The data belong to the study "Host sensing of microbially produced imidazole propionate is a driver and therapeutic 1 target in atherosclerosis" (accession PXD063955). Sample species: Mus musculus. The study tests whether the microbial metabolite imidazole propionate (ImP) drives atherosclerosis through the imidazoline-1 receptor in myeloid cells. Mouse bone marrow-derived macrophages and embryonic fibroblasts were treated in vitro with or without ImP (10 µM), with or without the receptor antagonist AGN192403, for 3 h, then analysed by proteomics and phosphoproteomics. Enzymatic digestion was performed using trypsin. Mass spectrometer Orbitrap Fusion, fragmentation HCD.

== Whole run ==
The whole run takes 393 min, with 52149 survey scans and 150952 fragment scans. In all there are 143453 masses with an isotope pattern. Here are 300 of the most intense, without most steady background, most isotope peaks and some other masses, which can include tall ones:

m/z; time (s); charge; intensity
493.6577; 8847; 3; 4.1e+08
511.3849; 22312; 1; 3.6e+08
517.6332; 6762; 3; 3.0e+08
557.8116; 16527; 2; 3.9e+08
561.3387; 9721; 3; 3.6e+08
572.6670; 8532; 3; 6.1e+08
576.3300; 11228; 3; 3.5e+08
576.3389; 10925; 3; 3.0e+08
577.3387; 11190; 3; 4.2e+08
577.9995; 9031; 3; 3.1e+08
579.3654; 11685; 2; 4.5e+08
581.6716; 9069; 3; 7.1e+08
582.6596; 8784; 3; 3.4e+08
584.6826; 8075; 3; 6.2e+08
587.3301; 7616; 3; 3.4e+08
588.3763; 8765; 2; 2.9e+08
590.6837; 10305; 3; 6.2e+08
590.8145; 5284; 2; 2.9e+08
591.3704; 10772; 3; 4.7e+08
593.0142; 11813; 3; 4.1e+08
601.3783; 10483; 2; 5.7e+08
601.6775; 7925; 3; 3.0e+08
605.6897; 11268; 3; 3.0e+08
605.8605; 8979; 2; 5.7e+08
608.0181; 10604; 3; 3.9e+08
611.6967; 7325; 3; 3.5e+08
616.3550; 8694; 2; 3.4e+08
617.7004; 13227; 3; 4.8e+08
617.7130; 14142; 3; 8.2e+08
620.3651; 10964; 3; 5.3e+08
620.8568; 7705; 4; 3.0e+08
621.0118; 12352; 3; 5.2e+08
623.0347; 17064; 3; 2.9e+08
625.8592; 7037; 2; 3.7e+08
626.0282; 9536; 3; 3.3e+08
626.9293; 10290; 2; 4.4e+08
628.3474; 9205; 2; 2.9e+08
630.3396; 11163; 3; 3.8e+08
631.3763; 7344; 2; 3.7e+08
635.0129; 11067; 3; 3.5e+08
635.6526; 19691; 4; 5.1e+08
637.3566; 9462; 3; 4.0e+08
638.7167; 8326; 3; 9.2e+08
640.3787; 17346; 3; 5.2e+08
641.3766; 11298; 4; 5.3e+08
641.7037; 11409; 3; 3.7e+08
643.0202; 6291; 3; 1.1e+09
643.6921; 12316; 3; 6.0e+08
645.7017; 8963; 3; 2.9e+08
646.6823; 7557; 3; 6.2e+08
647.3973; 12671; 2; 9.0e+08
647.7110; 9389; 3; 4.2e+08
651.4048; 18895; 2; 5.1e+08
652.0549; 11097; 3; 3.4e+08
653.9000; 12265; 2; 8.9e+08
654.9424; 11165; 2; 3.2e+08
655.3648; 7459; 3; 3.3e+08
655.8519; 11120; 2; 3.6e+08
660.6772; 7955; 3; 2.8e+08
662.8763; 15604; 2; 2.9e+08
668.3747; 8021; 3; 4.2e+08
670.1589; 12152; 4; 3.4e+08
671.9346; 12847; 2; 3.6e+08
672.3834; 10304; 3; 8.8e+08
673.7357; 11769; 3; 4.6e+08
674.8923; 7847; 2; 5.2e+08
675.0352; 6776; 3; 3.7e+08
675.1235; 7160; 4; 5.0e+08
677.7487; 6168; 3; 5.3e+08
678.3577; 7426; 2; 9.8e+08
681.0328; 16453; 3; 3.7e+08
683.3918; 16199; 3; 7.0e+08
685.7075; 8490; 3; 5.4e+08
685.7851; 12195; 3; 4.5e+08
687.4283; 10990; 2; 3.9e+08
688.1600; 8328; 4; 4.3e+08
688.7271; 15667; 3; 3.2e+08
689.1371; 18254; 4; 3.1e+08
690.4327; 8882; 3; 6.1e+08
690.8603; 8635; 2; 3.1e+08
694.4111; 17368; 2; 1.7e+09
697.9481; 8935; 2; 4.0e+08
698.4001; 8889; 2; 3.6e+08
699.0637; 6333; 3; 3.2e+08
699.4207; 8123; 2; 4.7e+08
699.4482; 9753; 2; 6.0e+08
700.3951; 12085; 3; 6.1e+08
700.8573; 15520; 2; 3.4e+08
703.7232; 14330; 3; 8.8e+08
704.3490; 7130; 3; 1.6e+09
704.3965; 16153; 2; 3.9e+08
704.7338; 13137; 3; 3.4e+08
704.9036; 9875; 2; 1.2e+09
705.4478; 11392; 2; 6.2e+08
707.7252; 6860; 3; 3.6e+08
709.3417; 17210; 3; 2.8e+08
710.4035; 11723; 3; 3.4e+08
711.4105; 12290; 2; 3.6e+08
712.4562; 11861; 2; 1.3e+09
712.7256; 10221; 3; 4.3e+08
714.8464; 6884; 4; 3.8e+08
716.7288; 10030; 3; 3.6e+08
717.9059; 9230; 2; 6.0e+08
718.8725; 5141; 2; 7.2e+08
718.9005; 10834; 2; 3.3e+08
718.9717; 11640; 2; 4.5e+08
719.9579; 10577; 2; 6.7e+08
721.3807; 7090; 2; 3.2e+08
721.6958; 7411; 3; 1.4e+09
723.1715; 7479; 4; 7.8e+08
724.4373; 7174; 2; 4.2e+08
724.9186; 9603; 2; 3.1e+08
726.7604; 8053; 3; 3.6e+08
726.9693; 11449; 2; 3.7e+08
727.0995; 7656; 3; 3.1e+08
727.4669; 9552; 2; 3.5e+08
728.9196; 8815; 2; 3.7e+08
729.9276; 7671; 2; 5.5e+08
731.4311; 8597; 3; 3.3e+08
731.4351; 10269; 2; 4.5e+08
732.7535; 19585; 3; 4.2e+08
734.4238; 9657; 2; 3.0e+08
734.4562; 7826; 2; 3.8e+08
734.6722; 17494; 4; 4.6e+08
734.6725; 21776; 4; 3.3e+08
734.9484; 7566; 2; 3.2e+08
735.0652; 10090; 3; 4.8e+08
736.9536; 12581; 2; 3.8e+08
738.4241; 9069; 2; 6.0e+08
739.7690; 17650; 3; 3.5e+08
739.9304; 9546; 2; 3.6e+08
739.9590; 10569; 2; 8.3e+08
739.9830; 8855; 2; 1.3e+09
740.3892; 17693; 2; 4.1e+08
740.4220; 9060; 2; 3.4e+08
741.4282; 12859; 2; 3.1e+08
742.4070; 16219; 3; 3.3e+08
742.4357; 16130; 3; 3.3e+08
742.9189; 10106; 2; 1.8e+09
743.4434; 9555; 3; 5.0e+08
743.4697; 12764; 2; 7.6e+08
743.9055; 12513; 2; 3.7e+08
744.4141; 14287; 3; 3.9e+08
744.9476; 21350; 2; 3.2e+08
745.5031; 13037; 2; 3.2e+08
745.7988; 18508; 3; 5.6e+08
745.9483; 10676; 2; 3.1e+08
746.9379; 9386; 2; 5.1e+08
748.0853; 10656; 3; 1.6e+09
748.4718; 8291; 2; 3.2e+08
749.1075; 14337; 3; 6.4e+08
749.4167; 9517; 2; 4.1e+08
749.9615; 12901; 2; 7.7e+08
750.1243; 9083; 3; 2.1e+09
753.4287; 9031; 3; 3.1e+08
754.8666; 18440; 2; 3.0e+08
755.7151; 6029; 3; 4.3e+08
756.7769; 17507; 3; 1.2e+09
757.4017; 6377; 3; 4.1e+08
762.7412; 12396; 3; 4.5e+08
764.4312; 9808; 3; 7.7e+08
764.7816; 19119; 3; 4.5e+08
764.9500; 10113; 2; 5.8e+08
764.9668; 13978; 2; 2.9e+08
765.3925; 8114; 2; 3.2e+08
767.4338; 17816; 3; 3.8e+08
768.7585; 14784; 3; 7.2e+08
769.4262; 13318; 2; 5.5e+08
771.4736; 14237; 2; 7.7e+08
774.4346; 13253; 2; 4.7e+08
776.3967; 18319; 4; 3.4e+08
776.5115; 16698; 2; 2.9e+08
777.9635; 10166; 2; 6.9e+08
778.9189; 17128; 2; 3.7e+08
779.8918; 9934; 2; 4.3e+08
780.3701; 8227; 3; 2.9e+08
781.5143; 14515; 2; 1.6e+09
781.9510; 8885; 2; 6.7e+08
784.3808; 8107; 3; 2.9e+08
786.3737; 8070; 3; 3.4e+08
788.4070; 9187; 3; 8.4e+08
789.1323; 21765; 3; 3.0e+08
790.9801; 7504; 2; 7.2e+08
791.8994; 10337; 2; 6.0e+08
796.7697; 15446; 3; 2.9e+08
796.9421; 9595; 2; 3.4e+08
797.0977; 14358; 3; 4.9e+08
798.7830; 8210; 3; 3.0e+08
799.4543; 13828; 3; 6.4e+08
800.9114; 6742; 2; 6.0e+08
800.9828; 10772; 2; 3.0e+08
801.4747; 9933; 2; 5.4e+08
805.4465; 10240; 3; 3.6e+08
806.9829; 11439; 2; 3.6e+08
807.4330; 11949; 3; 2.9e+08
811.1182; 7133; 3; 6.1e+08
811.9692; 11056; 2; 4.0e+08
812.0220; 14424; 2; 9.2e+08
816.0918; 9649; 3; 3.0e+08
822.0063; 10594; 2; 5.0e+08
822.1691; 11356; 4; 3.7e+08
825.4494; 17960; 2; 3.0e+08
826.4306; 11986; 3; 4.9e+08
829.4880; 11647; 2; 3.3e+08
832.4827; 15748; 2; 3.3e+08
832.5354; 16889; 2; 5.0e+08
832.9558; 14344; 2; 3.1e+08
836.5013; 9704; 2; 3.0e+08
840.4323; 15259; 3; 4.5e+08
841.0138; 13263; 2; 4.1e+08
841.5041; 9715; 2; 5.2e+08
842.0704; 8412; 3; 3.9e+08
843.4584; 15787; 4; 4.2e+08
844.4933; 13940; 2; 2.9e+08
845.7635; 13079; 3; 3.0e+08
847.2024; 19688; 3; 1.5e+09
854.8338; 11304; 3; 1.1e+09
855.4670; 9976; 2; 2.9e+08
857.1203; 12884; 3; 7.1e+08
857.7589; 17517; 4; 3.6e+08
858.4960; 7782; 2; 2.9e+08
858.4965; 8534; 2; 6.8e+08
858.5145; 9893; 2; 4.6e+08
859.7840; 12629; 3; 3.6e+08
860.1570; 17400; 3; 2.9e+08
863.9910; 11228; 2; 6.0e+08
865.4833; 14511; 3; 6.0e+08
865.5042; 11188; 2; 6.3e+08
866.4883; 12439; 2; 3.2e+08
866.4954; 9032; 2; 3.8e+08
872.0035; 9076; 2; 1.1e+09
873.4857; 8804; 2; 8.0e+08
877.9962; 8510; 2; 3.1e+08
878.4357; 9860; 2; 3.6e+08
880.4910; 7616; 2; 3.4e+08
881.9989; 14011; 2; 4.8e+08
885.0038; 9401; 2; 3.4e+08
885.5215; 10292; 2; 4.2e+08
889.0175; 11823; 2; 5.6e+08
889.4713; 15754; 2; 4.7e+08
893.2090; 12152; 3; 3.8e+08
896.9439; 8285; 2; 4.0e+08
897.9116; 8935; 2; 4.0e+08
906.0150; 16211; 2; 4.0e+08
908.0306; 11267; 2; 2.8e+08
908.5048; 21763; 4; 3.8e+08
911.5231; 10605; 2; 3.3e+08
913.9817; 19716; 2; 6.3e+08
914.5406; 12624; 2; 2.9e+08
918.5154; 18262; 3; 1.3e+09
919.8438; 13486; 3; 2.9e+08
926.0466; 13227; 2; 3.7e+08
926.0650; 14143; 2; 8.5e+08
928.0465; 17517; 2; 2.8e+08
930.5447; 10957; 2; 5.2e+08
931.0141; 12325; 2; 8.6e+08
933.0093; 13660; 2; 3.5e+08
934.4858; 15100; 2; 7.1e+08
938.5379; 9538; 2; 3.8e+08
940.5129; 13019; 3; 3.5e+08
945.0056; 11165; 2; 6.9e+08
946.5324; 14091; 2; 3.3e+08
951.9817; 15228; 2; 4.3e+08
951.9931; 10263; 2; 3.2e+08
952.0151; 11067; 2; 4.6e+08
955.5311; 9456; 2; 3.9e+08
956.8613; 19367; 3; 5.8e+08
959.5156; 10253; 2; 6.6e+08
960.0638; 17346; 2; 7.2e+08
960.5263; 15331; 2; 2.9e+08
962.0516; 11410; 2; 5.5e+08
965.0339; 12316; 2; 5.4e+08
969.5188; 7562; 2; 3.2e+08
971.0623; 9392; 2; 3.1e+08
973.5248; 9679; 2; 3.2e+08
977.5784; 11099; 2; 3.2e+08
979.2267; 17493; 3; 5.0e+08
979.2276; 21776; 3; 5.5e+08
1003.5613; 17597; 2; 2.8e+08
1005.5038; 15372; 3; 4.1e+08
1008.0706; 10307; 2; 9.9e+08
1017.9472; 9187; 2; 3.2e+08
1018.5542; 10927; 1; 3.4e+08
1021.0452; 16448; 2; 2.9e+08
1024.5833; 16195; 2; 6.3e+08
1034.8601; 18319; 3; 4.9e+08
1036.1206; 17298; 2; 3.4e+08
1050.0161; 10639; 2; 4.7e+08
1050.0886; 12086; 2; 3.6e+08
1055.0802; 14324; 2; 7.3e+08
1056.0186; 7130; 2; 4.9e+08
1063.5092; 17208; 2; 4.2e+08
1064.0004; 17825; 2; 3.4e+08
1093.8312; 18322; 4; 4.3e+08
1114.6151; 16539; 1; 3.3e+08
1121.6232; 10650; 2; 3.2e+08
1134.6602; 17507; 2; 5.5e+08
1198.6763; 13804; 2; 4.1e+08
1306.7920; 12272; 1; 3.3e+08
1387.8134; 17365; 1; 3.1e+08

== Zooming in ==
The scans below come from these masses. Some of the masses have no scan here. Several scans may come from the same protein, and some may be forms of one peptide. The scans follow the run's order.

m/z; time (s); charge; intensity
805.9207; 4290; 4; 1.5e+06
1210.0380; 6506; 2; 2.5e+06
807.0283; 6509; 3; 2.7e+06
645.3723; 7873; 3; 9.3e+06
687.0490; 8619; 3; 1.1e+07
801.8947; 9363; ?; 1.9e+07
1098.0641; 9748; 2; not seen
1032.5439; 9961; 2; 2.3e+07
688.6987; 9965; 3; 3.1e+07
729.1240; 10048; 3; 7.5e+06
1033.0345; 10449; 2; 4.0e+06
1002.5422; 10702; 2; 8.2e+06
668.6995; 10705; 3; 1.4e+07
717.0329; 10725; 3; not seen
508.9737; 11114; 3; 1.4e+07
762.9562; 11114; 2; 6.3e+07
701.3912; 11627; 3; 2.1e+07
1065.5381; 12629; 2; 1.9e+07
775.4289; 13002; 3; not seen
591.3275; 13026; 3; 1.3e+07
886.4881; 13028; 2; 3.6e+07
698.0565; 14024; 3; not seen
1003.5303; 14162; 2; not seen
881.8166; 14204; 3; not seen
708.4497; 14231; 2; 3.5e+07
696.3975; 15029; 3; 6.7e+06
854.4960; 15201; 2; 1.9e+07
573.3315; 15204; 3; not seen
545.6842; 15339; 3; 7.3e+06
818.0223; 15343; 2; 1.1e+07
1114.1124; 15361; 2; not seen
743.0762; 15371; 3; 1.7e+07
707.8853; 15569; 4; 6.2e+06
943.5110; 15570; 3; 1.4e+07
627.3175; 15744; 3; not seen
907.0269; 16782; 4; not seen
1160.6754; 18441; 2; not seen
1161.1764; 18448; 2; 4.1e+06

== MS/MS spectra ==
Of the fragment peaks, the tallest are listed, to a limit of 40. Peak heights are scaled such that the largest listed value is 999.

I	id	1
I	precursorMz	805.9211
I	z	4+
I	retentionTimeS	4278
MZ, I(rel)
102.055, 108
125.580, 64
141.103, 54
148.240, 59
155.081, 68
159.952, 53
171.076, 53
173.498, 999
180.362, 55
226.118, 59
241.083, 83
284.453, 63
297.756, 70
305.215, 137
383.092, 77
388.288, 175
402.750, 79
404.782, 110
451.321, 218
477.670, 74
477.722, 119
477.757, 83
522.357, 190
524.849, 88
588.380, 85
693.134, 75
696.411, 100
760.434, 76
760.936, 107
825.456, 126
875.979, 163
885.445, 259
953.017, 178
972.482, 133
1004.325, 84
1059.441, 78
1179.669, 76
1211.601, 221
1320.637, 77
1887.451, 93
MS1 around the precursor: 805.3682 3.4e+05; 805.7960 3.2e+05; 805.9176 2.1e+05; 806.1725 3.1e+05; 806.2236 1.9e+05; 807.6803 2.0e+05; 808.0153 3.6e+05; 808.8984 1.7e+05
First choice: [+304.2071]-AK[+304.2071]PAAQSEEETATSPAASPTPQSAER
Confidence: 90%
Annotation: immonium E (102.055) | cleaved tag (305.215) | b2++ (404.782) | b6++ (588.380) | b8++ (696.411) | b9++ (760.936) | b10++ (825.456) | b11++ (875.979) | y8+ (885.445) | b13-H2O++ (953.017) | y9+ (972.482) | y12+ (1211.601)

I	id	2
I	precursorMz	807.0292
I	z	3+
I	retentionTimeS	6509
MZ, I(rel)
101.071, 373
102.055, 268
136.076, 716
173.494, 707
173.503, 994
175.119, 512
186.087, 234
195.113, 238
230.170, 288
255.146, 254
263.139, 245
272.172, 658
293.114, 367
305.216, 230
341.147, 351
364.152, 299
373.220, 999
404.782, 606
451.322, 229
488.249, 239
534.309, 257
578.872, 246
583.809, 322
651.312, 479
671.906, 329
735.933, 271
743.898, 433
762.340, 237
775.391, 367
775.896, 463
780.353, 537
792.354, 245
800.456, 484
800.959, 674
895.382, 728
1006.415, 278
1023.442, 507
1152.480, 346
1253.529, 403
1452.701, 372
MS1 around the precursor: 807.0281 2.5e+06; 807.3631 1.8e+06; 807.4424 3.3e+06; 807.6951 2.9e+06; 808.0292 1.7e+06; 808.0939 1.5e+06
First choice: VGQGYVYEAAQTEQDEYDTPR
Confidence: 99%
Annotation: immonium Q (101.071) | immonium E (102.055) | immonium Y (136.076) | y1+ (175.119) | int(GQ) (186.087) | y2-NH3+ (255.146) | int(YV) (263.139) | y2+ (272.172) | int(YE) (293.114) | int(YEA) (364.152) | y3+ (373.220) | y4+ (488.249) | y5+ (651.312) | y13++ (762.340) | y6+ (780.353) | y7+ (895.382) | y8-NH3+ (1006.415) | y8+ (1023.442) | y9+ (1152.480) | y10+ (1253.529)

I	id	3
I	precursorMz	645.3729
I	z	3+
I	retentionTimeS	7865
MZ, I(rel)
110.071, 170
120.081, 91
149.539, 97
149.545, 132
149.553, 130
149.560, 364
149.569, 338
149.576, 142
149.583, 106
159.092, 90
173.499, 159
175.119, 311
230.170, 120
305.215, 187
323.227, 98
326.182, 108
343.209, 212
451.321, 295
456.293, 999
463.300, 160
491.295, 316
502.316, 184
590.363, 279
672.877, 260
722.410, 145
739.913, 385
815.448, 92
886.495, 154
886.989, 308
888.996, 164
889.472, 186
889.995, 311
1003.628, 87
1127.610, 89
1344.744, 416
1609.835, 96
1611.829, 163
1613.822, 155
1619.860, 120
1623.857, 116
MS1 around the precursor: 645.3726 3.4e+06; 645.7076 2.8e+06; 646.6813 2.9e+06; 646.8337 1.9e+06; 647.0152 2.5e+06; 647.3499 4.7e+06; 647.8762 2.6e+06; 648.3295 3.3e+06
First choice: [+304.2071]-WVPEDK[+304.2071]DIPAR
Confidence: 99%
Annotation: immonium W (159.092) | y1+ (175.119) | cleaved tag (305.215) | y3-NH3+ (326.182) | y3+ (343.209) | y4+ (456.293) | a1+ (463.300) | b1+ (491.295) | y6++ (502.316) | b2+ (590.363) | y9++ (672.877) | y10++ (722.410) | b7++ (739.913) | y6+ (1003.628) | y9+ (1344.744)

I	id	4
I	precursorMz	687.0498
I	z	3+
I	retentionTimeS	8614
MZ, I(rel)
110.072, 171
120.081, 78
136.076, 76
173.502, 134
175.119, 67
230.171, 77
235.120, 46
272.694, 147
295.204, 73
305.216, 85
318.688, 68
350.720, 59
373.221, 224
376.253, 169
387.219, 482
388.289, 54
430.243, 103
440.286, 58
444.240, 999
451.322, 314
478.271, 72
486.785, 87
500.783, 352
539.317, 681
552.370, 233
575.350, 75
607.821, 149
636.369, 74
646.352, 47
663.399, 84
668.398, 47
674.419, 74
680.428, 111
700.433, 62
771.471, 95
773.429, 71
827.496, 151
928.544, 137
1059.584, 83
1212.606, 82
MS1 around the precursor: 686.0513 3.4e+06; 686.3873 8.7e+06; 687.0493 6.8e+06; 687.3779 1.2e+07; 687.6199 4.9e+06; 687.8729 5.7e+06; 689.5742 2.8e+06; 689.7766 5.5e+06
First choice: [+304.2071]-AYPHNLMTFQTK[+304.2071]
Confidence: 99%
Annotation: immonium H (110.072) | immonium F (120.081) | immonium Y (136.076) | int(PH) (235.120) | cleaved tag (305.216) | b1+ (376.253) | b4++ (387.219) | b5++ (444.240) | y1+ (451.322) | b6++ (500.783) | b2+ (539.317) | y2+ (552.370) | b8-H2O++ (607.821) | b3+ (636.369) | y3-NH3+ (663.399) | y3+ (680.428) | b4+ (773.429) | y4+ (827.496) | y5+ (928.544) | y6+ (1059.584)

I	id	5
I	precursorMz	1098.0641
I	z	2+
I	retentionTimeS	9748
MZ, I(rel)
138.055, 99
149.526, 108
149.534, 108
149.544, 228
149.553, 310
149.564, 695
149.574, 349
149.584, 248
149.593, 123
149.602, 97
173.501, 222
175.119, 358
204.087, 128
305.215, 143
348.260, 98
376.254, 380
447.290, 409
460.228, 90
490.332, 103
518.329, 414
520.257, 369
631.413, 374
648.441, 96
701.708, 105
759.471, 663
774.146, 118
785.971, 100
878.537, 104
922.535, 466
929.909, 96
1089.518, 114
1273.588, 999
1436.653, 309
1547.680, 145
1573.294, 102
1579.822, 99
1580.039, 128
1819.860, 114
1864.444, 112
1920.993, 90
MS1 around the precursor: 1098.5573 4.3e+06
First choice: [+304.2071]-AAALQYPSPSAAQDMVDR
Confidence: 99%
Annotation: y1+ (175.119) | cleaved tag (305.215) | a1+ (348.260) | b1+ (376.254) | b2+ (447.290) | a3+ (490.332) | b3+ (518.329) | y4+ (520.257) | b4+ (631.413) | b5+ (759.471) | b6+ (922.535) | y12+ (1273.588) | y13+ (1436.653) | y14-NH3+ (1547.680) | y17+ (1819.860)

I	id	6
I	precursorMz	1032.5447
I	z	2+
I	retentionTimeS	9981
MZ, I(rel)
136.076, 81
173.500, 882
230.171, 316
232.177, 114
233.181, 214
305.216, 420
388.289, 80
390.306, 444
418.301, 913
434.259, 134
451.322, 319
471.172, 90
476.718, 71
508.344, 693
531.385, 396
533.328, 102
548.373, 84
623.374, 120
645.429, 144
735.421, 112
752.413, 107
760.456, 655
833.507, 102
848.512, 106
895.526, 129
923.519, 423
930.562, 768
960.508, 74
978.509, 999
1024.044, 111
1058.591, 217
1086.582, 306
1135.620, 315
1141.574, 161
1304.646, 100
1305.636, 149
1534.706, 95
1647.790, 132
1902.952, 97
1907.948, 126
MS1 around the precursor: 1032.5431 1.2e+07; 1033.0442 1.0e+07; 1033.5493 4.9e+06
First choice: [+304.2071]-IINDYYPEEDGK[+304.2071]
Confidence: 99%
Annotation: immonium Y (136.076) | cleaved tag (305.216) | a1+ (390.306) | b1+ (418.301) | y1+ (451.322) | int(PEED) (471.172) | y2+ (508.344) | b2+ (531.385) | y3+ (623.374) | b3+ (645.429) | y4+ (752.413) | b4+ (760.456) | a5+ (895.526) | b5+ (923.519) | y6-H2O+ (960.508) | y6+ (978.509) | a6+ (1058.591) | b6+ (1086.582) | y7+ (1141.574) | y8+ (1304.646)

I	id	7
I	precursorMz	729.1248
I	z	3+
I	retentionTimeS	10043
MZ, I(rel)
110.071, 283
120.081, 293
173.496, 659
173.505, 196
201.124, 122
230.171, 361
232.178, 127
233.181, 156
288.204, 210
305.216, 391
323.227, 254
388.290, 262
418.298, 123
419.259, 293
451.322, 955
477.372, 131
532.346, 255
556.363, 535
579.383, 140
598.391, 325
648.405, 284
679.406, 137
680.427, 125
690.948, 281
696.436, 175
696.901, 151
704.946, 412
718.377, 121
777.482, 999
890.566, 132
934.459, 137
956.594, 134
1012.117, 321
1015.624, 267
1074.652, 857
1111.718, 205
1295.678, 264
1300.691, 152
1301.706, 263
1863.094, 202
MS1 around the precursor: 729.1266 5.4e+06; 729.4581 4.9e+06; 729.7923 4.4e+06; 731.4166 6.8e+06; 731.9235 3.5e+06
First choice: [+304.2071]-NLFK[+304.2071]PSLPTQK[+304.2071]
Confidence: 99%
Annotation: immonium F (120.081) | int(SL) (201.124) | cleaved tag (305.216) | b1+ (419.259) | y1+ (451.322) | b2+ (532.346) | b4++ (556.363) | y2+ (579.383) | b6++ (648.405) | b3+ (679.406) | y3+ (680.427) | b7-NH3++ (696.436) | b7++ (704.946) | y4+ (777.482) | y5+ (890.566) | y7+ (1074.652) | b4+ (1111.718)

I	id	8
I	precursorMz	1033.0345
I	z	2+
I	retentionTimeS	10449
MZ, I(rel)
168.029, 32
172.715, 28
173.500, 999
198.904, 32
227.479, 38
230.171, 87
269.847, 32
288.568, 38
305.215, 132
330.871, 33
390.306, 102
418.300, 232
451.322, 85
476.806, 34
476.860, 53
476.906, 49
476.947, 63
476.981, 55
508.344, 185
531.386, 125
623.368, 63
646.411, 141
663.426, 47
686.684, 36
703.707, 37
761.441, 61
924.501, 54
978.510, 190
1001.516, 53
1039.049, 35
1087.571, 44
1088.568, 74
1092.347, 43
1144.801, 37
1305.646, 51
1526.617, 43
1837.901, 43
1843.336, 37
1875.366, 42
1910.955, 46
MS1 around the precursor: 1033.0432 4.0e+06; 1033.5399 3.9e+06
Relative to scan 6, this peptide measures about 0.98 Da heavier. The peaks in common include that scan's b1+, b2+, y1+, y2+, y3+ and y6+. Moved by the same mass: that scan's b3+ to 646.411, b4+ to 761.441, b5+ to 924.501, b6+ to 1087.571.
First choice: [+304.2071]-IIN[+0.9840]DYYPEEDGK[+304.2071]
Confidence: 99%
Annotation: cleaved tag (305.215) | a1+ (390.306) | b1+ (418.300) | y1+ (451.322) | y2+ (508.344) | b2+ (531.386) | y3+ (623.368) | b3+ (646.411) | b4+ (761.441) | b5+ (924.501) | y6+ (978.510) | b6+ (1087.571)

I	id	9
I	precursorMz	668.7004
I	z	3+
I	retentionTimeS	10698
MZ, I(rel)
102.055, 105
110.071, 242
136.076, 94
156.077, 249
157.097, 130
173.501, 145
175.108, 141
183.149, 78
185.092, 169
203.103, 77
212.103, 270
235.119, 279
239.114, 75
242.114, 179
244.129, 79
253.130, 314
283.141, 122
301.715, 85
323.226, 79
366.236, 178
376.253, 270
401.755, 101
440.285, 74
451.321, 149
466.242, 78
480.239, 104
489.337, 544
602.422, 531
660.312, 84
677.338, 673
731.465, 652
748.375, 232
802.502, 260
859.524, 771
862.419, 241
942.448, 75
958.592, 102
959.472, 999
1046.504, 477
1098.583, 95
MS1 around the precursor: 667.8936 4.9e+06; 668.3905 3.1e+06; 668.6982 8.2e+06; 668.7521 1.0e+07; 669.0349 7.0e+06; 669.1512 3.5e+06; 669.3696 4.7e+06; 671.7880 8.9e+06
First choice: [+304.2071]-ALLEAGVSPNAPNSFGR
Confidence: 99%
Annotation: immonium E (102.055) | int(GV) (157.097) | int(SP) (185.092) | int(PN) (212.103) | int(GVS) (244.129) | int(PNA) (283.141) | b1+ (376.253) | y4+ (466.242) | y9++ (480.239) | b2+ (489.337) | b3+ (602.422) | y6-NH3+ (660.312) | y6+ (677.338) | b4+ (731.465) | y7+ (748.375) | b5+ (802.502) | b6+ (859.524) | y8+ (862.419) | y9-NH3+ (942.448) | b7+ (958.592) | y9+ (959.472) | y10+ (1046.504)

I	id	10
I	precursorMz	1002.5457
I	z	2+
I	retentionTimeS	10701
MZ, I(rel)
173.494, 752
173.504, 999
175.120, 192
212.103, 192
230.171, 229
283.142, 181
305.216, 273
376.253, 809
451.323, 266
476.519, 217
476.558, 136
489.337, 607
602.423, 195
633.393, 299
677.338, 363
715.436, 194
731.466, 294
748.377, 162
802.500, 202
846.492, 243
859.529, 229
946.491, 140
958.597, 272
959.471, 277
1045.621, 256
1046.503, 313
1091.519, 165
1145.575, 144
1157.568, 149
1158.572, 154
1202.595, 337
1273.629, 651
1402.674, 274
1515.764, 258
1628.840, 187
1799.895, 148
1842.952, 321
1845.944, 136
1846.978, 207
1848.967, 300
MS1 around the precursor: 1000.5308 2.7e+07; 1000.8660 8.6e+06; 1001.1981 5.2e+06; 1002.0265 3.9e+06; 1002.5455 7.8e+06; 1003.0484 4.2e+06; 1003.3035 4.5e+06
The same neutral mass as scan 9, in a different charge state and at about the same time. The peaks in common include scan 9's b4+, b5+, b6+, b7+, y6+, y7+, y9+ and y10+.
First choice: [+304.2071]-ALLEAGVSPNAPNSFGR
Confidence: 99%
Annotation: y1+ (175.120) | int(PN) (212.103) | int(PNA) (283.142) | cleaved tag (305.216) | b1+ (376.253) | b2+ (489.337) | b3+ (602.423) | y6+ (677.338) | b4+ (731.466) | y7+ (748.377) | b5+ (802.500) | b6+ (859.529) | b7+ (958.597) | y9+ (959.471) | b8+ (1045.621) | y10+ (1046.503) | y11+ (1145.575) | y12+ (1202.595) | y13+ (1273.629) | y14+ (1402.674) | y15+ (1515.764) | y16+ (1628.840)

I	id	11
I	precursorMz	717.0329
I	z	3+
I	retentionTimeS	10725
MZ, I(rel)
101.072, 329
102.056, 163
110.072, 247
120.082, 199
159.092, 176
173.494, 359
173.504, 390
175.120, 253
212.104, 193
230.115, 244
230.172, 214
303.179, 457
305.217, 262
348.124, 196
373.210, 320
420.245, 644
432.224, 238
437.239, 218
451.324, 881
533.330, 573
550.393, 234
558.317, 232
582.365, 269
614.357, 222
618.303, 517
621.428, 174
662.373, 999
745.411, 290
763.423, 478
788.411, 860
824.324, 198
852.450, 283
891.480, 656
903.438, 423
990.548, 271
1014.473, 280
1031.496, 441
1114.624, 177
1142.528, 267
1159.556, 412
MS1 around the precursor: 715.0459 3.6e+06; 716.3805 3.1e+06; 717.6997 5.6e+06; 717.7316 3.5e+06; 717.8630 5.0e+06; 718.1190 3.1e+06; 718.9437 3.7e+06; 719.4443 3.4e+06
First choice: [+304.2071]-DIETQVQQDGLWEAGR
Confidence: 99%
Annotation: immonium Q (101.072) | immonium E (102.056) | immonium W (159.092) | y1+ (175.120) | int(TQ-H2O) (212.104) | int(TQ) (230.115) | y3+ (303.179) | cleaved tag (305.217) | b1+ (420.245) | y4+ (432.224) | b2+ (533.330) | y5+ (618.303) | b3+ (662.373) | b4-H2O+ (745.411) | b4+ (763.423) | y7+ (788.411) | b5+ (891.480) | y8+ (903.438) | b6+ (990.548) | y9-NH3+ (1014.473) | y9+ (1031.496) | y10-NH3+ (1142.528) | y10+ (1159.556)

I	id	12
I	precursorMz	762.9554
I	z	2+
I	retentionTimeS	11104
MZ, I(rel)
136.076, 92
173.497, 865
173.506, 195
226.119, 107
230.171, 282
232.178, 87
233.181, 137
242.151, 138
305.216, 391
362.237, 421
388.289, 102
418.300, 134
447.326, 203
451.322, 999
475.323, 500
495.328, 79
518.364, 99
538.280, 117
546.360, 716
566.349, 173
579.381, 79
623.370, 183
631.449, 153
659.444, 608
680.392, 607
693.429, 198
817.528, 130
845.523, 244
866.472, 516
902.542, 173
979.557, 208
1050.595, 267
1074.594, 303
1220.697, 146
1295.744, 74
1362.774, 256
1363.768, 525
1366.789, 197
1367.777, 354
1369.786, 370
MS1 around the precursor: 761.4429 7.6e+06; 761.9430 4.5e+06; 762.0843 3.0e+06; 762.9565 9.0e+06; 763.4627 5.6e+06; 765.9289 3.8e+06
First choice: [+304.2071]-GIALWGGDK[+304.2071]
Confidence: 99%
Annotation: cleaved tag (305.216) | b1+ (362.237) | a2+ (447.326) | y1+ (451.322) | b2+ (475.323) | a3+ (518.364) | b3+ (546.360) | y2+ (566.349) | y3+ (623.370) | a4+ (631.449) | b4+ (659.444) | y4+ (680.392) | a5+ (817.528) | b5+ (845.523) | y5+ (866.472) | b6+ (902.542) | y6+ (979.557) | y7+ (1050.595) | b8+ (1074.594)

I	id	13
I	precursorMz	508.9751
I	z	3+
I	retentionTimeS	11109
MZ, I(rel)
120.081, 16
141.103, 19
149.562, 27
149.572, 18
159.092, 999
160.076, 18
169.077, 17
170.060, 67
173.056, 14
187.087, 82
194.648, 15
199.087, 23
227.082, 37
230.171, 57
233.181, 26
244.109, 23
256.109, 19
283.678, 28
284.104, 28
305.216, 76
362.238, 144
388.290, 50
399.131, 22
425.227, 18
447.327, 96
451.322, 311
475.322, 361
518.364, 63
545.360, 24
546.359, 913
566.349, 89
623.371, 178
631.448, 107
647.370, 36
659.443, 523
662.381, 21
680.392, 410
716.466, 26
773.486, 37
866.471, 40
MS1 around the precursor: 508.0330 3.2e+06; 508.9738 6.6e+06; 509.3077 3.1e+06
The same neutral mass as scan 12, in a different charge state and at about the same time. The peaks in common include that scan's b2+, b3+, b4+, y1+, y2+, y3+, y4+ and y5+.
First choice: [+304.2071]-GIALWGGDK[+304.2071]
Confidence: 99%
Annotation: immonium W (159.092) | int(GD) (173.056) | int(WG) (244.109) | y2++ (283.678) | cleaved tag (305.216) | b1+ (362.238) | y5-NH3++ (425.227) | a2+ (447.327) | y1+ (451.322) | b2+ (475.322) | a3+ (518.364) | b3+ (546.359) | y2+ (566.349) | y3+ (623.371) | a4+ (631.448) | b4+ (659.443) | y4-H2O+ (662.381) | y4+ (680.392) | y5+ (866.471)

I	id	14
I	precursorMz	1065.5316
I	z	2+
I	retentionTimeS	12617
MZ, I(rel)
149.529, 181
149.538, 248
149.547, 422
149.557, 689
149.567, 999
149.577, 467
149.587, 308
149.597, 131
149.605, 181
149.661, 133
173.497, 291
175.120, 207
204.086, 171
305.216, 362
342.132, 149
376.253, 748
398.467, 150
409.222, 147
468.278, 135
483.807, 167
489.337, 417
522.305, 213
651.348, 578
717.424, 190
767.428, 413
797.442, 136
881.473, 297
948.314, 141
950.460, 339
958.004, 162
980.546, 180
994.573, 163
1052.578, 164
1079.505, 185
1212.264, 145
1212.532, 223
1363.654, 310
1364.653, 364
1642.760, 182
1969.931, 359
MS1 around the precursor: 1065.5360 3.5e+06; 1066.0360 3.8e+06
First choice: [+304.2071]-ALYDNVAESPDELSFR
Confidence: 90%
Annotation: y1+ (175.120) | cleaved tag (305.216) | int(PDE) (342.132) | b1+ (376.253) | y3+ (409.222) | b2+ (489.337) | y4+ (522.305) | y5+ (651.348) | b4+ (767.428) | b5+ (881.473) | y8+ (950.460) | b6+ (980.546) | y9+ (1079.505) | y12+ (1363.654) | y12+ 13C (1364.653)

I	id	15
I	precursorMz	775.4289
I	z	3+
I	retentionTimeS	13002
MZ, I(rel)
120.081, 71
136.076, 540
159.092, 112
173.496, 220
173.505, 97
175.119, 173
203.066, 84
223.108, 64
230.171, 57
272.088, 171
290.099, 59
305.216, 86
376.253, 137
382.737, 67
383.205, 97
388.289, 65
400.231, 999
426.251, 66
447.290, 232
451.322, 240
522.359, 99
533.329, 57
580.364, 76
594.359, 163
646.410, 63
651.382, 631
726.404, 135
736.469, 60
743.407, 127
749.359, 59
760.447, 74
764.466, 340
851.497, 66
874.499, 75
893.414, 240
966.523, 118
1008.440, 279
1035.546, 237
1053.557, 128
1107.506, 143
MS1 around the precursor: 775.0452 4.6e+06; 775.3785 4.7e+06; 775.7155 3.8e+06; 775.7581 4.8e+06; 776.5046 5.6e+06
First choice: [+304.2071]-DLLNNVASDEANLEAK[+304.2071]
Confidence: 90%
Annotation: cleaved tag (305.216) | y1+ (451.322) | y2+ (522.359) | b2+ (533.329) | b3+ (646.410) | b5+ (874.499)
Apparently also in the isolation window: [+304.2071]-AAFGISDSYVDGSSFDPQR, 3+, precursor 775.04. Ions: y1+ (175.119) | y3+ (400.231) | b2+ (447.290) | b3+ (594.359) | b4+ (651.382) | y6+ (749.359) | b5+ (764.466) | b6+ (851.497) | y8+ (893.414) | b7+ (966.523) | y9+ (1008.440) | b8+ (1053.557) | y10+ (1107.506)

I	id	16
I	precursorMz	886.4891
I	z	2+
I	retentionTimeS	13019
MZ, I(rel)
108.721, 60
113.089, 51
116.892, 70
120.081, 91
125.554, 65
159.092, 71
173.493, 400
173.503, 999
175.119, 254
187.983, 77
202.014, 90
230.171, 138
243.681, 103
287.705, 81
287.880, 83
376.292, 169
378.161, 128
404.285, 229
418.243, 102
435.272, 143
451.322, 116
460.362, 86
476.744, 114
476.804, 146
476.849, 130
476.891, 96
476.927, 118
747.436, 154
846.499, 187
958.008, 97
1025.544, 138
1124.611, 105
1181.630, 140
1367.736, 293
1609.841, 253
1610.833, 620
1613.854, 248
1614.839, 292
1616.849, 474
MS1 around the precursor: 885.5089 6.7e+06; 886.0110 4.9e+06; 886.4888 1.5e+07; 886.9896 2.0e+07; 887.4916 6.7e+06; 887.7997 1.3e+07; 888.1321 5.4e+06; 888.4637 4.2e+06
First choice: [+304.2071]-GTQGVVTNFEIFR
Confidence: 99%
Annotation: immonium F (120.081) | y1+ (175.119) | y3-NH3+ (418.243) | y3+ (435.272) | b5+ (747.436) | b6+ (846.499) | y8+ (1025.544) | y9+ (1124.611) | y10+ (1181.630)

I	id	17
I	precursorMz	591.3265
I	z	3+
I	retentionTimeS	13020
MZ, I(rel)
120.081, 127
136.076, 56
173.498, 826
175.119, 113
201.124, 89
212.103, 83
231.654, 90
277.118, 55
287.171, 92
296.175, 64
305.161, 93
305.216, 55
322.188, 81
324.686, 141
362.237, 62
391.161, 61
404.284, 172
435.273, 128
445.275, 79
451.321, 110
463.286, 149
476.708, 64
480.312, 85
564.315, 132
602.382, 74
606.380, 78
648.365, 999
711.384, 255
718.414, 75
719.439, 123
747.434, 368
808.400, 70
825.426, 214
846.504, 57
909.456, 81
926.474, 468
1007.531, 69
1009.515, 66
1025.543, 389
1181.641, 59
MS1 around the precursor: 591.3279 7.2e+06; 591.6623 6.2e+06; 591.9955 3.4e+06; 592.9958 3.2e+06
The same neutral mass as scan 16, at another charge and at about the same time. The peaks in common include scan 16's b5+, b6+, y1+, y3+, y8+ and y10+.
First choice: [+304.2071]-GTQGVVTNFEIFR
Confidence: 99%
Annotation: immonium F (120.081) | y1+ (175.119) | int(VT) (201.124) | int(FE) (277.118) | y2-NH3+ (305.161) | cleaved tag (305.216) | y2+ (322.188) | b1+ (362.237) | int(NFE) (391.161) | y3+ (435.273) | b2-H2O+ (445.275) | b2+ (463.286) | y4+ (564.315) | b4+ (648.365) | y5+ (711.384) | a5+ (719.439) | b5+ (747.434) | y6-NH3+ (808.400) | y6+ (825.426) | b6+ (846.504) | y7-NH3+ (909.456) | y7+ (926.474) | y8-H2O+ (1007.531) | y8+ (1025.543) | y10+ (1181.641)

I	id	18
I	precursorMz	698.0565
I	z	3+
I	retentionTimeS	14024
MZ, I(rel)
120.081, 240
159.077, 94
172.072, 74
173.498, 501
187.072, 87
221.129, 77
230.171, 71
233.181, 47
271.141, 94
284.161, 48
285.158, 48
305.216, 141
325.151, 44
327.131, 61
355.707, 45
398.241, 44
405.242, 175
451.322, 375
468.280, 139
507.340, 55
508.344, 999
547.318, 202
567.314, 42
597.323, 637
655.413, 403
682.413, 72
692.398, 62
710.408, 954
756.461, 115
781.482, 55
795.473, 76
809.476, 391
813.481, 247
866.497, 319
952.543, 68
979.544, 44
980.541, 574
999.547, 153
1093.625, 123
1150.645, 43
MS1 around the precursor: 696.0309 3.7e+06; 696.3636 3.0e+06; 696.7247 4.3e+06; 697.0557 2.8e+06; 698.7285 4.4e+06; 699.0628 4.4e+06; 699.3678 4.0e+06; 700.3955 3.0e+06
First choice: [+304.2071]-YEIVGNLGEGTFGK[+304.2071]
Confidence: 99%
Annotation: immonium F (120.081) | int(GT) (159.077) | int(GN) (172.072) | int(GE) (187.072) | int(VGN) (271.141) | int(GNL) (285.158) | cleaved tag (305.216) | y5-H2O++ (398.241) | y1+ (451.322) | b1+ (468.280) | y2+ (508.344) | b2+ (597.323) | y3+ (655.413) | a3+ (682.413) | b3-H2O+ (692.398) | b3+ (710.408) | y4+ (756.461) | a4+ (781.482) | y5-H2O+ (795.473) | b4+ (809.476) | y5+ (813.481) | b5+ (866.497) | a6+ (952.543) | b6+ (980.541) | y7+ (999.547) | b7+ (1093.625) | b8+ (1150.645)

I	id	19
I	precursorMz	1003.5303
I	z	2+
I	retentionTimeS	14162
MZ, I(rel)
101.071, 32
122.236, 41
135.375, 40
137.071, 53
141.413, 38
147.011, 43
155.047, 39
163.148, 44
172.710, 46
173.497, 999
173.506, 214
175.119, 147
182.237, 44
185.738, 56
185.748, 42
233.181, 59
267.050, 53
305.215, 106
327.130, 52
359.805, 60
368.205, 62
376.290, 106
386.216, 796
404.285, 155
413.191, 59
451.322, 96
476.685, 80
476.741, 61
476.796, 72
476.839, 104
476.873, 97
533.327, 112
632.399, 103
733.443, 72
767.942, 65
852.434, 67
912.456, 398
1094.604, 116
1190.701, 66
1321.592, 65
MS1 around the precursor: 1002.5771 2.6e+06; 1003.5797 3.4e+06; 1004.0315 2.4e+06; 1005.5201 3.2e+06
First choice: [+304.2071]-VEVTVFDPNSLDPNR
Confidence: 99%
Annotation: y1+ (175.119) | cleaved tag (305.215) | int(DPN) (327.130) | y3-H2O+ (368.205) | a1+ (376.290) | y3+ (386.216) | b1+ (404.285) | b2+ (533.327) | b3+ (632.399) | b4+ (733.443) | y8+ (912.456) | b7+ (1094.604)

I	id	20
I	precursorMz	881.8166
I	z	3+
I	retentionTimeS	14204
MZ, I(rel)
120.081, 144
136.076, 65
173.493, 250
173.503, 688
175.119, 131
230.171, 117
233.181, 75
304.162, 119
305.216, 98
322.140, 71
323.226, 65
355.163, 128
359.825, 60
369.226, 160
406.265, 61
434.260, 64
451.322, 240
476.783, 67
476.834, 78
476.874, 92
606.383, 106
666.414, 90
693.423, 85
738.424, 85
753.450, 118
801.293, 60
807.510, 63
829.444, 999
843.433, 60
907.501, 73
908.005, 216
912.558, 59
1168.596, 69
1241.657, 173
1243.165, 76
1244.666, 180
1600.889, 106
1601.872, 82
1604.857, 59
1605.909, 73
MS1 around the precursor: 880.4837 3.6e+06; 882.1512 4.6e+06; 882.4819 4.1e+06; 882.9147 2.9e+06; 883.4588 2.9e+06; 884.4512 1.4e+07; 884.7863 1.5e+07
First choice: [+304.2071]-TSIFWNDVK[+304.2071]DPVSIEER
Confidence: 90%
Annotation: immonium F (120.081) | y1+ (175.119) | y2+ (304.162) | cleaved tag (305.216) | b1+ (406.265) | b3+ (606.383) | y10++ (738.424) | b4+ (753.450) | y7+ (829.444) | b10++ (908.005) | b7+ (1168.596)

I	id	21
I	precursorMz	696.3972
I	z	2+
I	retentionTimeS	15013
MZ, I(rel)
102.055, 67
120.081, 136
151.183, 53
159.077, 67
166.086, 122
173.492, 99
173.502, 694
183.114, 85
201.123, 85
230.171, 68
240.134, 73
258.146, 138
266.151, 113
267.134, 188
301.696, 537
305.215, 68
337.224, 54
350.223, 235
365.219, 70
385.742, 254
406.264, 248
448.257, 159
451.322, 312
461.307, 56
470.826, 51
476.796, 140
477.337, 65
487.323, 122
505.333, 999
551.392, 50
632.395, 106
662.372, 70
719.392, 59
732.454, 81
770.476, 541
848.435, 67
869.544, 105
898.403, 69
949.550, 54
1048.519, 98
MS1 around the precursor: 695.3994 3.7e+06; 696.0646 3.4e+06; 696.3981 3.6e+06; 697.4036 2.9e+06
First choice: no confident match

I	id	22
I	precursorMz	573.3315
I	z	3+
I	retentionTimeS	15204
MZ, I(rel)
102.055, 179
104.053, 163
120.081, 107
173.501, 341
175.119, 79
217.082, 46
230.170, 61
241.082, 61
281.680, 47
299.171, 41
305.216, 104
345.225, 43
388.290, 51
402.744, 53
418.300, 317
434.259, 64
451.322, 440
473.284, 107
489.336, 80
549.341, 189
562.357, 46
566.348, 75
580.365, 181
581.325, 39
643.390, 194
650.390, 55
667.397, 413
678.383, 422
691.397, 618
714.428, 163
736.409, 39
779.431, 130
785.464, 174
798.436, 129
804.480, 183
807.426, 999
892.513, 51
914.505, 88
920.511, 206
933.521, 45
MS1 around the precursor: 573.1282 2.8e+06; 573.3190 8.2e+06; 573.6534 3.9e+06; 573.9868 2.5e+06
First choice: [+304.2071]-LASDIEAAAVQAVR
Confidence: 99%
Annotation: immonium E (102.055) | y1+ (175.119) | int(AVQ) (299.171) | cleaved tag (305.216) | y3+ (345.225) | b1+ (418.300) | y4+ (473.284) | b2+ (489.336) | y6+ (643.390) | b4+ (691.397) | y7+ (714.428) | y8+ (785.464) | b5+ (804.480) | y9+ (914.505) | b6+ (933.521)
Apparently also in the isolation window: [+304.2071]-LMEEIMSEK[+304.2071], 3+, precursor 573.32. Ions: y1+ (451.322) | b2+ (549.341) | y2+ (580.365) | y3+ (667.397) | b3+ (678.383) | y4+ (798.436) | b4+ (807.426) | b5+ (920.511)

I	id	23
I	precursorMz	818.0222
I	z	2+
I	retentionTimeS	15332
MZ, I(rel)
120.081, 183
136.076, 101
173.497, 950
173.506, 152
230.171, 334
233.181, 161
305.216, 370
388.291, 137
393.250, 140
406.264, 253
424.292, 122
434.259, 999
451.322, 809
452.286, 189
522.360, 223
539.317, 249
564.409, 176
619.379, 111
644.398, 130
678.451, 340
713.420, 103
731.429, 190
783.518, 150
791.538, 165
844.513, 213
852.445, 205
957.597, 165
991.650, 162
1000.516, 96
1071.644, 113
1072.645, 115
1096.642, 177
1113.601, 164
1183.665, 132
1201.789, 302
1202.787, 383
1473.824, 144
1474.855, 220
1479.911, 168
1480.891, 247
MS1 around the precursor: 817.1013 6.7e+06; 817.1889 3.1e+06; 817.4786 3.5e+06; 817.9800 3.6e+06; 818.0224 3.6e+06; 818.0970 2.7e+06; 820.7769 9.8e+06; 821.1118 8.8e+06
First choice: [+304.2071]-EPLSLINLK[+304.2071]
Confidence: 99%
Annotation: cleaved tag (305.216) | a1+ (406.264) | b1+ (434.259) | y1+ (451.322) | y2+ (564.409) | b3+ (644.398) | y3+ (678.451) | b4-H2O+ (713.420) | b4+ (731.429) | y4+ (791.538) | b5+ (844.513) | b6+ (957.597) | y6+ (991.650) | b7+ (1071.644) | b7+ 13C (1072.645) | y8+ (1201.789) | y8+ 13C (1202.787)

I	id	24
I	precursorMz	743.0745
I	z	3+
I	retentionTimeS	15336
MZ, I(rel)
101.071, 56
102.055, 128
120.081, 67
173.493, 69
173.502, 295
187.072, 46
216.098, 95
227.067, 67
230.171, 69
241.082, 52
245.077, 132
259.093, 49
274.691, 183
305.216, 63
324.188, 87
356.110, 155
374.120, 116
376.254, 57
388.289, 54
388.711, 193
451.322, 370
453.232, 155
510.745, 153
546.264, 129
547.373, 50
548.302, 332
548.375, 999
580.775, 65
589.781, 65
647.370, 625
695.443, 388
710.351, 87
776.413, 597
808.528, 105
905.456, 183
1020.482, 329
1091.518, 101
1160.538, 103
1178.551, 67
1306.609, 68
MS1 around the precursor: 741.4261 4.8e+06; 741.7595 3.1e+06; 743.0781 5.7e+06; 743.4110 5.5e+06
First choice: [+304.2071]-AGDVEEDASQLIFPK[+304.2071]
Confidence: 99%
Annotation: immonium Q (101.071) | immonium E (102.055) | immonium F (120.081) | int(DA) (187.072) | int(SQ) (216.098) | int(ED-H2O) (227.067) | int(EE-H2O) (241.082) | int(ED) (245.077) | int(EE) (259.093) | y2++ (274.691) | cleaved tag (305.216) | int(EED-H2O) (356.110) | int(EED) (374.120) | b1+ (376.254) | y1+ (451.322) | b3+ (548.302) | y2+ (548.375) | b4+ (647.370) | y3+ (695.443) | b5+ (776.413) | y4+ (808.528) | b6+ (905.456) | b7+ (1020.482) | b8+ (1091.518) | b9-H2O+ (1160.538) | b9+ (1178.551) | b10+ (1306.609)

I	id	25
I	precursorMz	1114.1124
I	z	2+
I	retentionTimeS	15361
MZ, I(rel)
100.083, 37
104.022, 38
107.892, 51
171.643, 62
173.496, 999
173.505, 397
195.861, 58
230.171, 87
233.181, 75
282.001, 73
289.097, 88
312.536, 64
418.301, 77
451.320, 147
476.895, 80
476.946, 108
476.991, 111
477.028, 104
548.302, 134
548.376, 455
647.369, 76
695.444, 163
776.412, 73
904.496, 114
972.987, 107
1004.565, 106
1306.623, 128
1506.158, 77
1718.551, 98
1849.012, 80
The same neutral mass as scan 24, at another charge and at about the same time. Shared peaks include scan 24's b3+, b4+, b5+, b10+, y1+, y2+ and y3+.
First choice: [+304.2071]-AGDVEEDASQLIFPK[+304.2071]
Confidence: 99%
Annotation: y1+ (451.320) | b3+ (548.302) | y2+ (548.376) | b4+ (647.369) | y3+ (695.444) | b5+ (776.412) | b10+ (1306.623)

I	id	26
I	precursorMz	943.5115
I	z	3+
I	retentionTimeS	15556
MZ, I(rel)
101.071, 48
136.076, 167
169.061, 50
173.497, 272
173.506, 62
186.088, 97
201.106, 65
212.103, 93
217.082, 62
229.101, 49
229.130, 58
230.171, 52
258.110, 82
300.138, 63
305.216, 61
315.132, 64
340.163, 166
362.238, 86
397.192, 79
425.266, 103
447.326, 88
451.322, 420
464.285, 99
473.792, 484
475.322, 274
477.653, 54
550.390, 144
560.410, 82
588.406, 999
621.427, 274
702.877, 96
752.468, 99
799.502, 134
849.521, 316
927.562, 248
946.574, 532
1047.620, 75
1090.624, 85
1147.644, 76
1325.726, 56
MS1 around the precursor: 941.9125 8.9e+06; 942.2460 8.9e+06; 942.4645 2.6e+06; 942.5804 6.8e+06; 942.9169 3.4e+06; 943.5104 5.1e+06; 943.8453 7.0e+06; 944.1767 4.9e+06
First choice: [+304.2071]-GLLPNQYGQEVYDTPPMAVK[+304.2071]
Confidence: 99%
Annotation: immonium Q (101.071) | immonium Y (136.076) | int(GQ) (186.088) | int(PM-CO) (201.106) | int(PN) (212.103) | int(DT) (217.082) | int(PM) (229.101) | int(QE) (258.110) | int(PMA) (300.138) | cleaved tag (305.216) | int(GQE) (315.132) | int(PNQ) (340.163) | b1+ (362.238) | int(PPMA) (397.192) | y5++ (425.266) | a2+ (447.326) | y1+ (451.322) | y6++ (473.792) | b2+ (475.322) | y2+ (550.390) | a3+ (560.410) | b3+ (588.406) | y3+ (621.427) | y4+ (752.468) | b5+ (799.502) | y5+ (849.521) | b6+ (927.562) | y6+ (946.574) | y7+ (1047.620) | b7+ (1090.624) | b8+ (1147.644)

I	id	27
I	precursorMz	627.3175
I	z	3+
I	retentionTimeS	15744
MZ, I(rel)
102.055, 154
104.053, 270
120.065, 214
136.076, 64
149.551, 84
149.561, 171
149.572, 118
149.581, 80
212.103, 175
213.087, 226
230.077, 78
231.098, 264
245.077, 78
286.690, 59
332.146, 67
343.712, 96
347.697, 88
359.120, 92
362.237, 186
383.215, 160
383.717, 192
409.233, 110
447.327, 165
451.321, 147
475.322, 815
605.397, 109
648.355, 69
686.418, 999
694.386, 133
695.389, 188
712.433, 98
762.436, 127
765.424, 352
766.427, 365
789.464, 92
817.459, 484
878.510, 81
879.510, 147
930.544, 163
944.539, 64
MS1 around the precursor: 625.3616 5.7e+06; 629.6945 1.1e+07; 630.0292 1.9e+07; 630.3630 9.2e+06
First choice: [+304.2071]-GIPNMLLNDEETET
Confidence: 90%
Annotation: y1-H2O+ (102.055) | immonium M (104.053) | y1+ (120.065) | int(PN) (212.103) | int(ND) (230.077) | y2-H2O+ (231.098) | int(DE) (245.077) | y3-H2O+ (332.146) | int(NDE) (359.120) | b1+ (362.237) | a2+ (447.327) | b2+ (475.322) | b4+ (686.418) | a5+ (789.464) | b5+ (817.459) | b6+ (930.544)

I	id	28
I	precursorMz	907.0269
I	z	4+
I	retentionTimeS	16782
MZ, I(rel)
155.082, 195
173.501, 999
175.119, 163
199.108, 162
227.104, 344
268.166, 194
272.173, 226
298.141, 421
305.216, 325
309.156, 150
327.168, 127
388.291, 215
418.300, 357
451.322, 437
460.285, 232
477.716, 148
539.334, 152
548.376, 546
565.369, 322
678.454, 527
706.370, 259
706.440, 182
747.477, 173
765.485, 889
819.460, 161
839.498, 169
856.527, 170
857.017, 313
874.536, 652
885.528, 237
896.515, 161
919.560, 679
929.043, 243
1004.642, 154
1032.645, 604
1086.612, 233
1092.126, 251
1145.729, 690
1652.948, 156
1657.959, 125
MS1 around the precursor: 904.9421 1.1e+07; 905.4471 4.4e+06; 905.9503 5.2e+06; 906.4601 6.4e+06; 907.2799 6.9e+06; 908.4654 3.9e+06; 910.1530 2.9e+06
First choice: [+304.2071]-LFISPGLLPEAPTQSGPPK[+304.2071]PDPAGTPK[+304.2071]
Confidence: 99%
Annotation: int(PG) (155.082) | int(PT) (199.108) | int(PE) (227.104) | int(PGL) (268.166) | int(PEA) (298.141) | cleaved tag (305.216) | int(PTQ-H2O) (309.156) | int(PTQ) (327.168) | b1+ (418.300) | y1+ (451.322) | y10+++ (539.334) | y2+ (548.376) | b2+ (565.369) | b3+ (678.454) | y4+ (706.440) | b4-H2O+ (747.477) | b4+ (765.485) | int(PPK[+304.2071]PD) (839.498) | y6-H2O+ (856.527) | y11++ (857.017) | y6+ (874.536) | y12++ (885.528) | b6+ (919.560) | y13++ (929.043) | b7+ (1032.645) | y8+ (1086.612) | y16++ (1092.126) | b8+ (1145.729)

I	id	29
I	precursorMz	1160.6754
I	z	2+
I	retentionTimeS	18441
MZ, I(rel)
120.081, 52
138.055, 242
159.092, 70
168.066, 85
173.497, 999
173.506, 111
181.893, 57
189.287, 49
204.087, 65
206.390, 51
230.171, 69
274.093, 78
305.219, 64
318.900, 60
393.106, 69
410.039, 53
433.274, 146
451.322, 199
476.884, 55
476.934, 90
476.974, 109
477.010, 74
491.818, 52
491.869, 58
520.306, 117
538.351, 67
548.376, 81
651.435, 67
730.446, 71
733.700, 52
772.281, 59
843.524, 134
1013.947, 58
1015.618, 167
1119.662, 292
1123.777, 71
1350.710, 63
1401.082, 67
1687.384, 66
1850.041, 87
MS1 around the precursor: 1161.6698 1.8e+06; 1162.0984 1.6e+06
First choice: [+304.2071]-QSPLITAWPEELISK[+304.2071]
Confidence: 99%
Annotation: immonium W (159.092) | b1+ (433.274) | y1+ (451.322) | b2+ (520.306) | y2+ (538.351) | y3+ (651.435) | b4+ (730.446) | b5+ (843.524) | b7+ (1015.618) | y7+ (1119.662)

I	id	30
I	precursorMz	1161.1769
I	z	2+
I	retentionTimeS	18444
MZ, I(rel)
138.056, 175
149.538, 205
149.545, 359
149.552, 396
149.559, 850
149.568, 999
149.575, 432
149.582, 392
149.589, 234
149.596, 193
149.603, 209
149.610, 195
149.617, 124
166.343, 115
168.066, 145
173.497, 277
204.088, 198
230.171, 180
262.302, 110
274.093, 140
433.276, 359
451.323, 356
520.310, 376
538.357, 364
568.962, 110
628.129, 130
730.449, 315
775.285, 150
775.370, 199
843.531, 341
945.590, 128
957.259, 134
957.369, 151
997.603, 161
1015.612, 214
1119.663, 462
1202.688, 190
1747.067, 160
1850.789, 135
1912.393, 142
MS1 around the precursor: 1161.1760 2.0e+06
First choice: [+304.2071]-QSPLITAWPEELISK[+304.2071] selected as M+1
Confidence: 99%
Annotation: b1+ (433.276) | y1+ (451.323) | b2+ (520.310) | y2+ (538.357) | b4+ (730.449) | b5+ (843.531) | b7-H2O+ (997.603) | b7+ (1015.612) | y7+ (1119.663)

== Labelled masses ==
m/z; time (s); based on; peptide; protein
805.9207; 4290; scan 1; [+304.2071]-AK[+304.2071]PAAQSEEETATSPAASPTPQSAER; Eif3b
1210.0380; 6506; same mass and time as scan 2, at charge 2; VGQGYVYEAAQTEQDEYDTPR; Bcar1
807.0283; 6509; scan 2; VGQGYVYEAAQTEQDEYDTPR; Bcar1
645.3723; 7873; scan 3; [+304.2071]-WVPEDK[+304.2071]DIPAR; Eif3b
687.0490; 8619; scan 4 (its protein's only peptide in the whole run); [+304.2071]-AYPHNLMTFQTK[+304.2071]; Tram1 (rests on one peptide)
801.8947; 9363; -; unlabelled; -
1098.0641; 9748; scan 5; [+304.2071]-AAALQYPSPSAAQDMVDR; Bcar1
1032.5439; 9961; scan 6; [+304.2071]-IINDYYPEEDGK[+304.2071]; Eif3b
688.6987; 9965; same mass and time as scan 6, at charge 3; [+304.2071]-IINDYYPEEDGK[+304.2071]; Eif3b
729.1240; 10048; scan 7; [+304.2071]-NLFK[+304.2071]PSLPTQK[+304.2071]; H6pd
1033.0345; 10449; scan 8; [+304.2071]-IIN[+0.9840]DYYPEEDGK[+304.2071]; Eif3b
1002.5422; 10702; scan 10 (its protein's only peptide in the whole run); [+304.2071]-ALLEAGVSPNAPNSFGR; Cdkn2a (rests on one peptide)
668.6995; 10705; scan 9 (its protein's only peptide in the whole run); [+304.2071]-ALLEAGVSPNAPNSFGR; Cdkn2a (rests on one peptide)
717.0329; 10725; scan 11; [+304.2071]-DIETQVQQDGLWEAGR; H6pd
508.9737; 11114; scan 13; [+304.2071]-GIALWGGDK[+304.2071]; Eif3b
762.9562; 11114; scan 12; [+304.2071]-GIALWGGDK[+304.2071]; Eif3b
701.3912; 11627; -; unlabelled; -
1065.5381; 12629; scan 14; [+304.2071]-ALYDNVAESPDELSFR; Bcar1
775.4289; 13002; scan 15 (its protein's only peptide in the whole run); [+304.2071]-DLLNNVASDEANLEAK[+304.2071]; Cluap1 (rests on one peptide)
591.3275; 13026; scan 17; [+304.2071]-GTQGVVTNFEIFR; Eif3b
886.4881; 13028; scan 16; [+304.2071]-GTQGVVTNFEIFR; Eif3b
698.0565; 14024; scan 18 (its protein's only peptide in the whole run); [+304.2071]-YEIVGNLGEGTFGK[+304.2071]; Clk3 (rests on one peptide)
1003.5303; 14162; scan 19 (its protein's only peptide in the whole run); [+304.2071]-VEVTVFDPNSLDPNR; Ergic3 (rests on one peptide)
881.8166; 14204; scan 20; [+304.2071]-TSIFWNDVK[+304.2071]DPVSIEER; Eif3b
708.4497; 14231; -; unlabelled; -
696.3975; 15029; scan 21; unlabelled; -
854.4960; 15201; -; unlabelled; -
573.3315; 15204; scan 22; [+304.2071]-LASDIEAAAVQAVR; H6pd
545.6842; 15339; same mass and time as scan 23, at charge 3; [+304.2071]-EPLSLINLK[+304.2071]; Pgam5
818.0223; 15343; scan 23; [+304.2071]-EPLSLINLK[+304.2071]; Pgam5
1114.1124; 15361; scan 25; [+304.2071]-AGDVEEDASQLIFPK[+304.2071]; Polr2d
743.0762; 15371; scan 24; [+304.2071]-AGDVEEDASQLIFPK[+304.2071]; Polr2d
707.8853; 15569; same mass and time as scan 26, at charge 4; [+304.2071]-GLLPNQYGQEVYDTPPMAVK[+304.2071]; Bcar1
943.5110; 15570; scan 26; [+304.2071]-GLLPNQYGQEVYDTPPMAVK[+304.2071]; Bcar1
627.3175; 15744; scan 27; [+304.2071]-GIPNMLLNDEETET; Trmt112
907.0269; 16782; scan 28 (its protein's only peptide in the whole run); [+304.2071]-LFISPGLLPEAPTQSGPPK[+304.2071]PDPAGTPK[+304.2071]; Gpr108 (rests on one peptide)
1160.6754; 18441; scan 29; [+304.2071]-QSPLITAWPEELISK[+304.2071]; H6pd
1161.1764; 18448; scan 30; [+304.2071]-QSPLITAWPEELISK[+304.2071] selected as M+1; H6pd

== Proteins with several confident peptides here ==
- Scans 1, 3, 6, 8, 12, 13, 16, 17 and 20: 6 peptides of Eukaryotic translation initiation factor 3 subunit B (Eif3b, Q8JZQ9). These scans cover residues 62-87, 206-217, 305-321, 345-353, 471-481 and 525-537 of its 803 residues.
- Scans 2, 5, 14 and 26: 4 peptides of Breast cancer anti-estrogen resistance protein 1 (Bcar1, Q61140). These scans cover residues 10-25, 222-242, 260-279 and 836-853 of its 874 residues.
- Scans 7, 11, 22, 29 and 30: 4 peptides of GDH/6PGL endoplasmic bifunctional protein (H6pd, Q8CFX1). These scans cover residues 120-135, 414-424 and 550-578 of its 789 residues.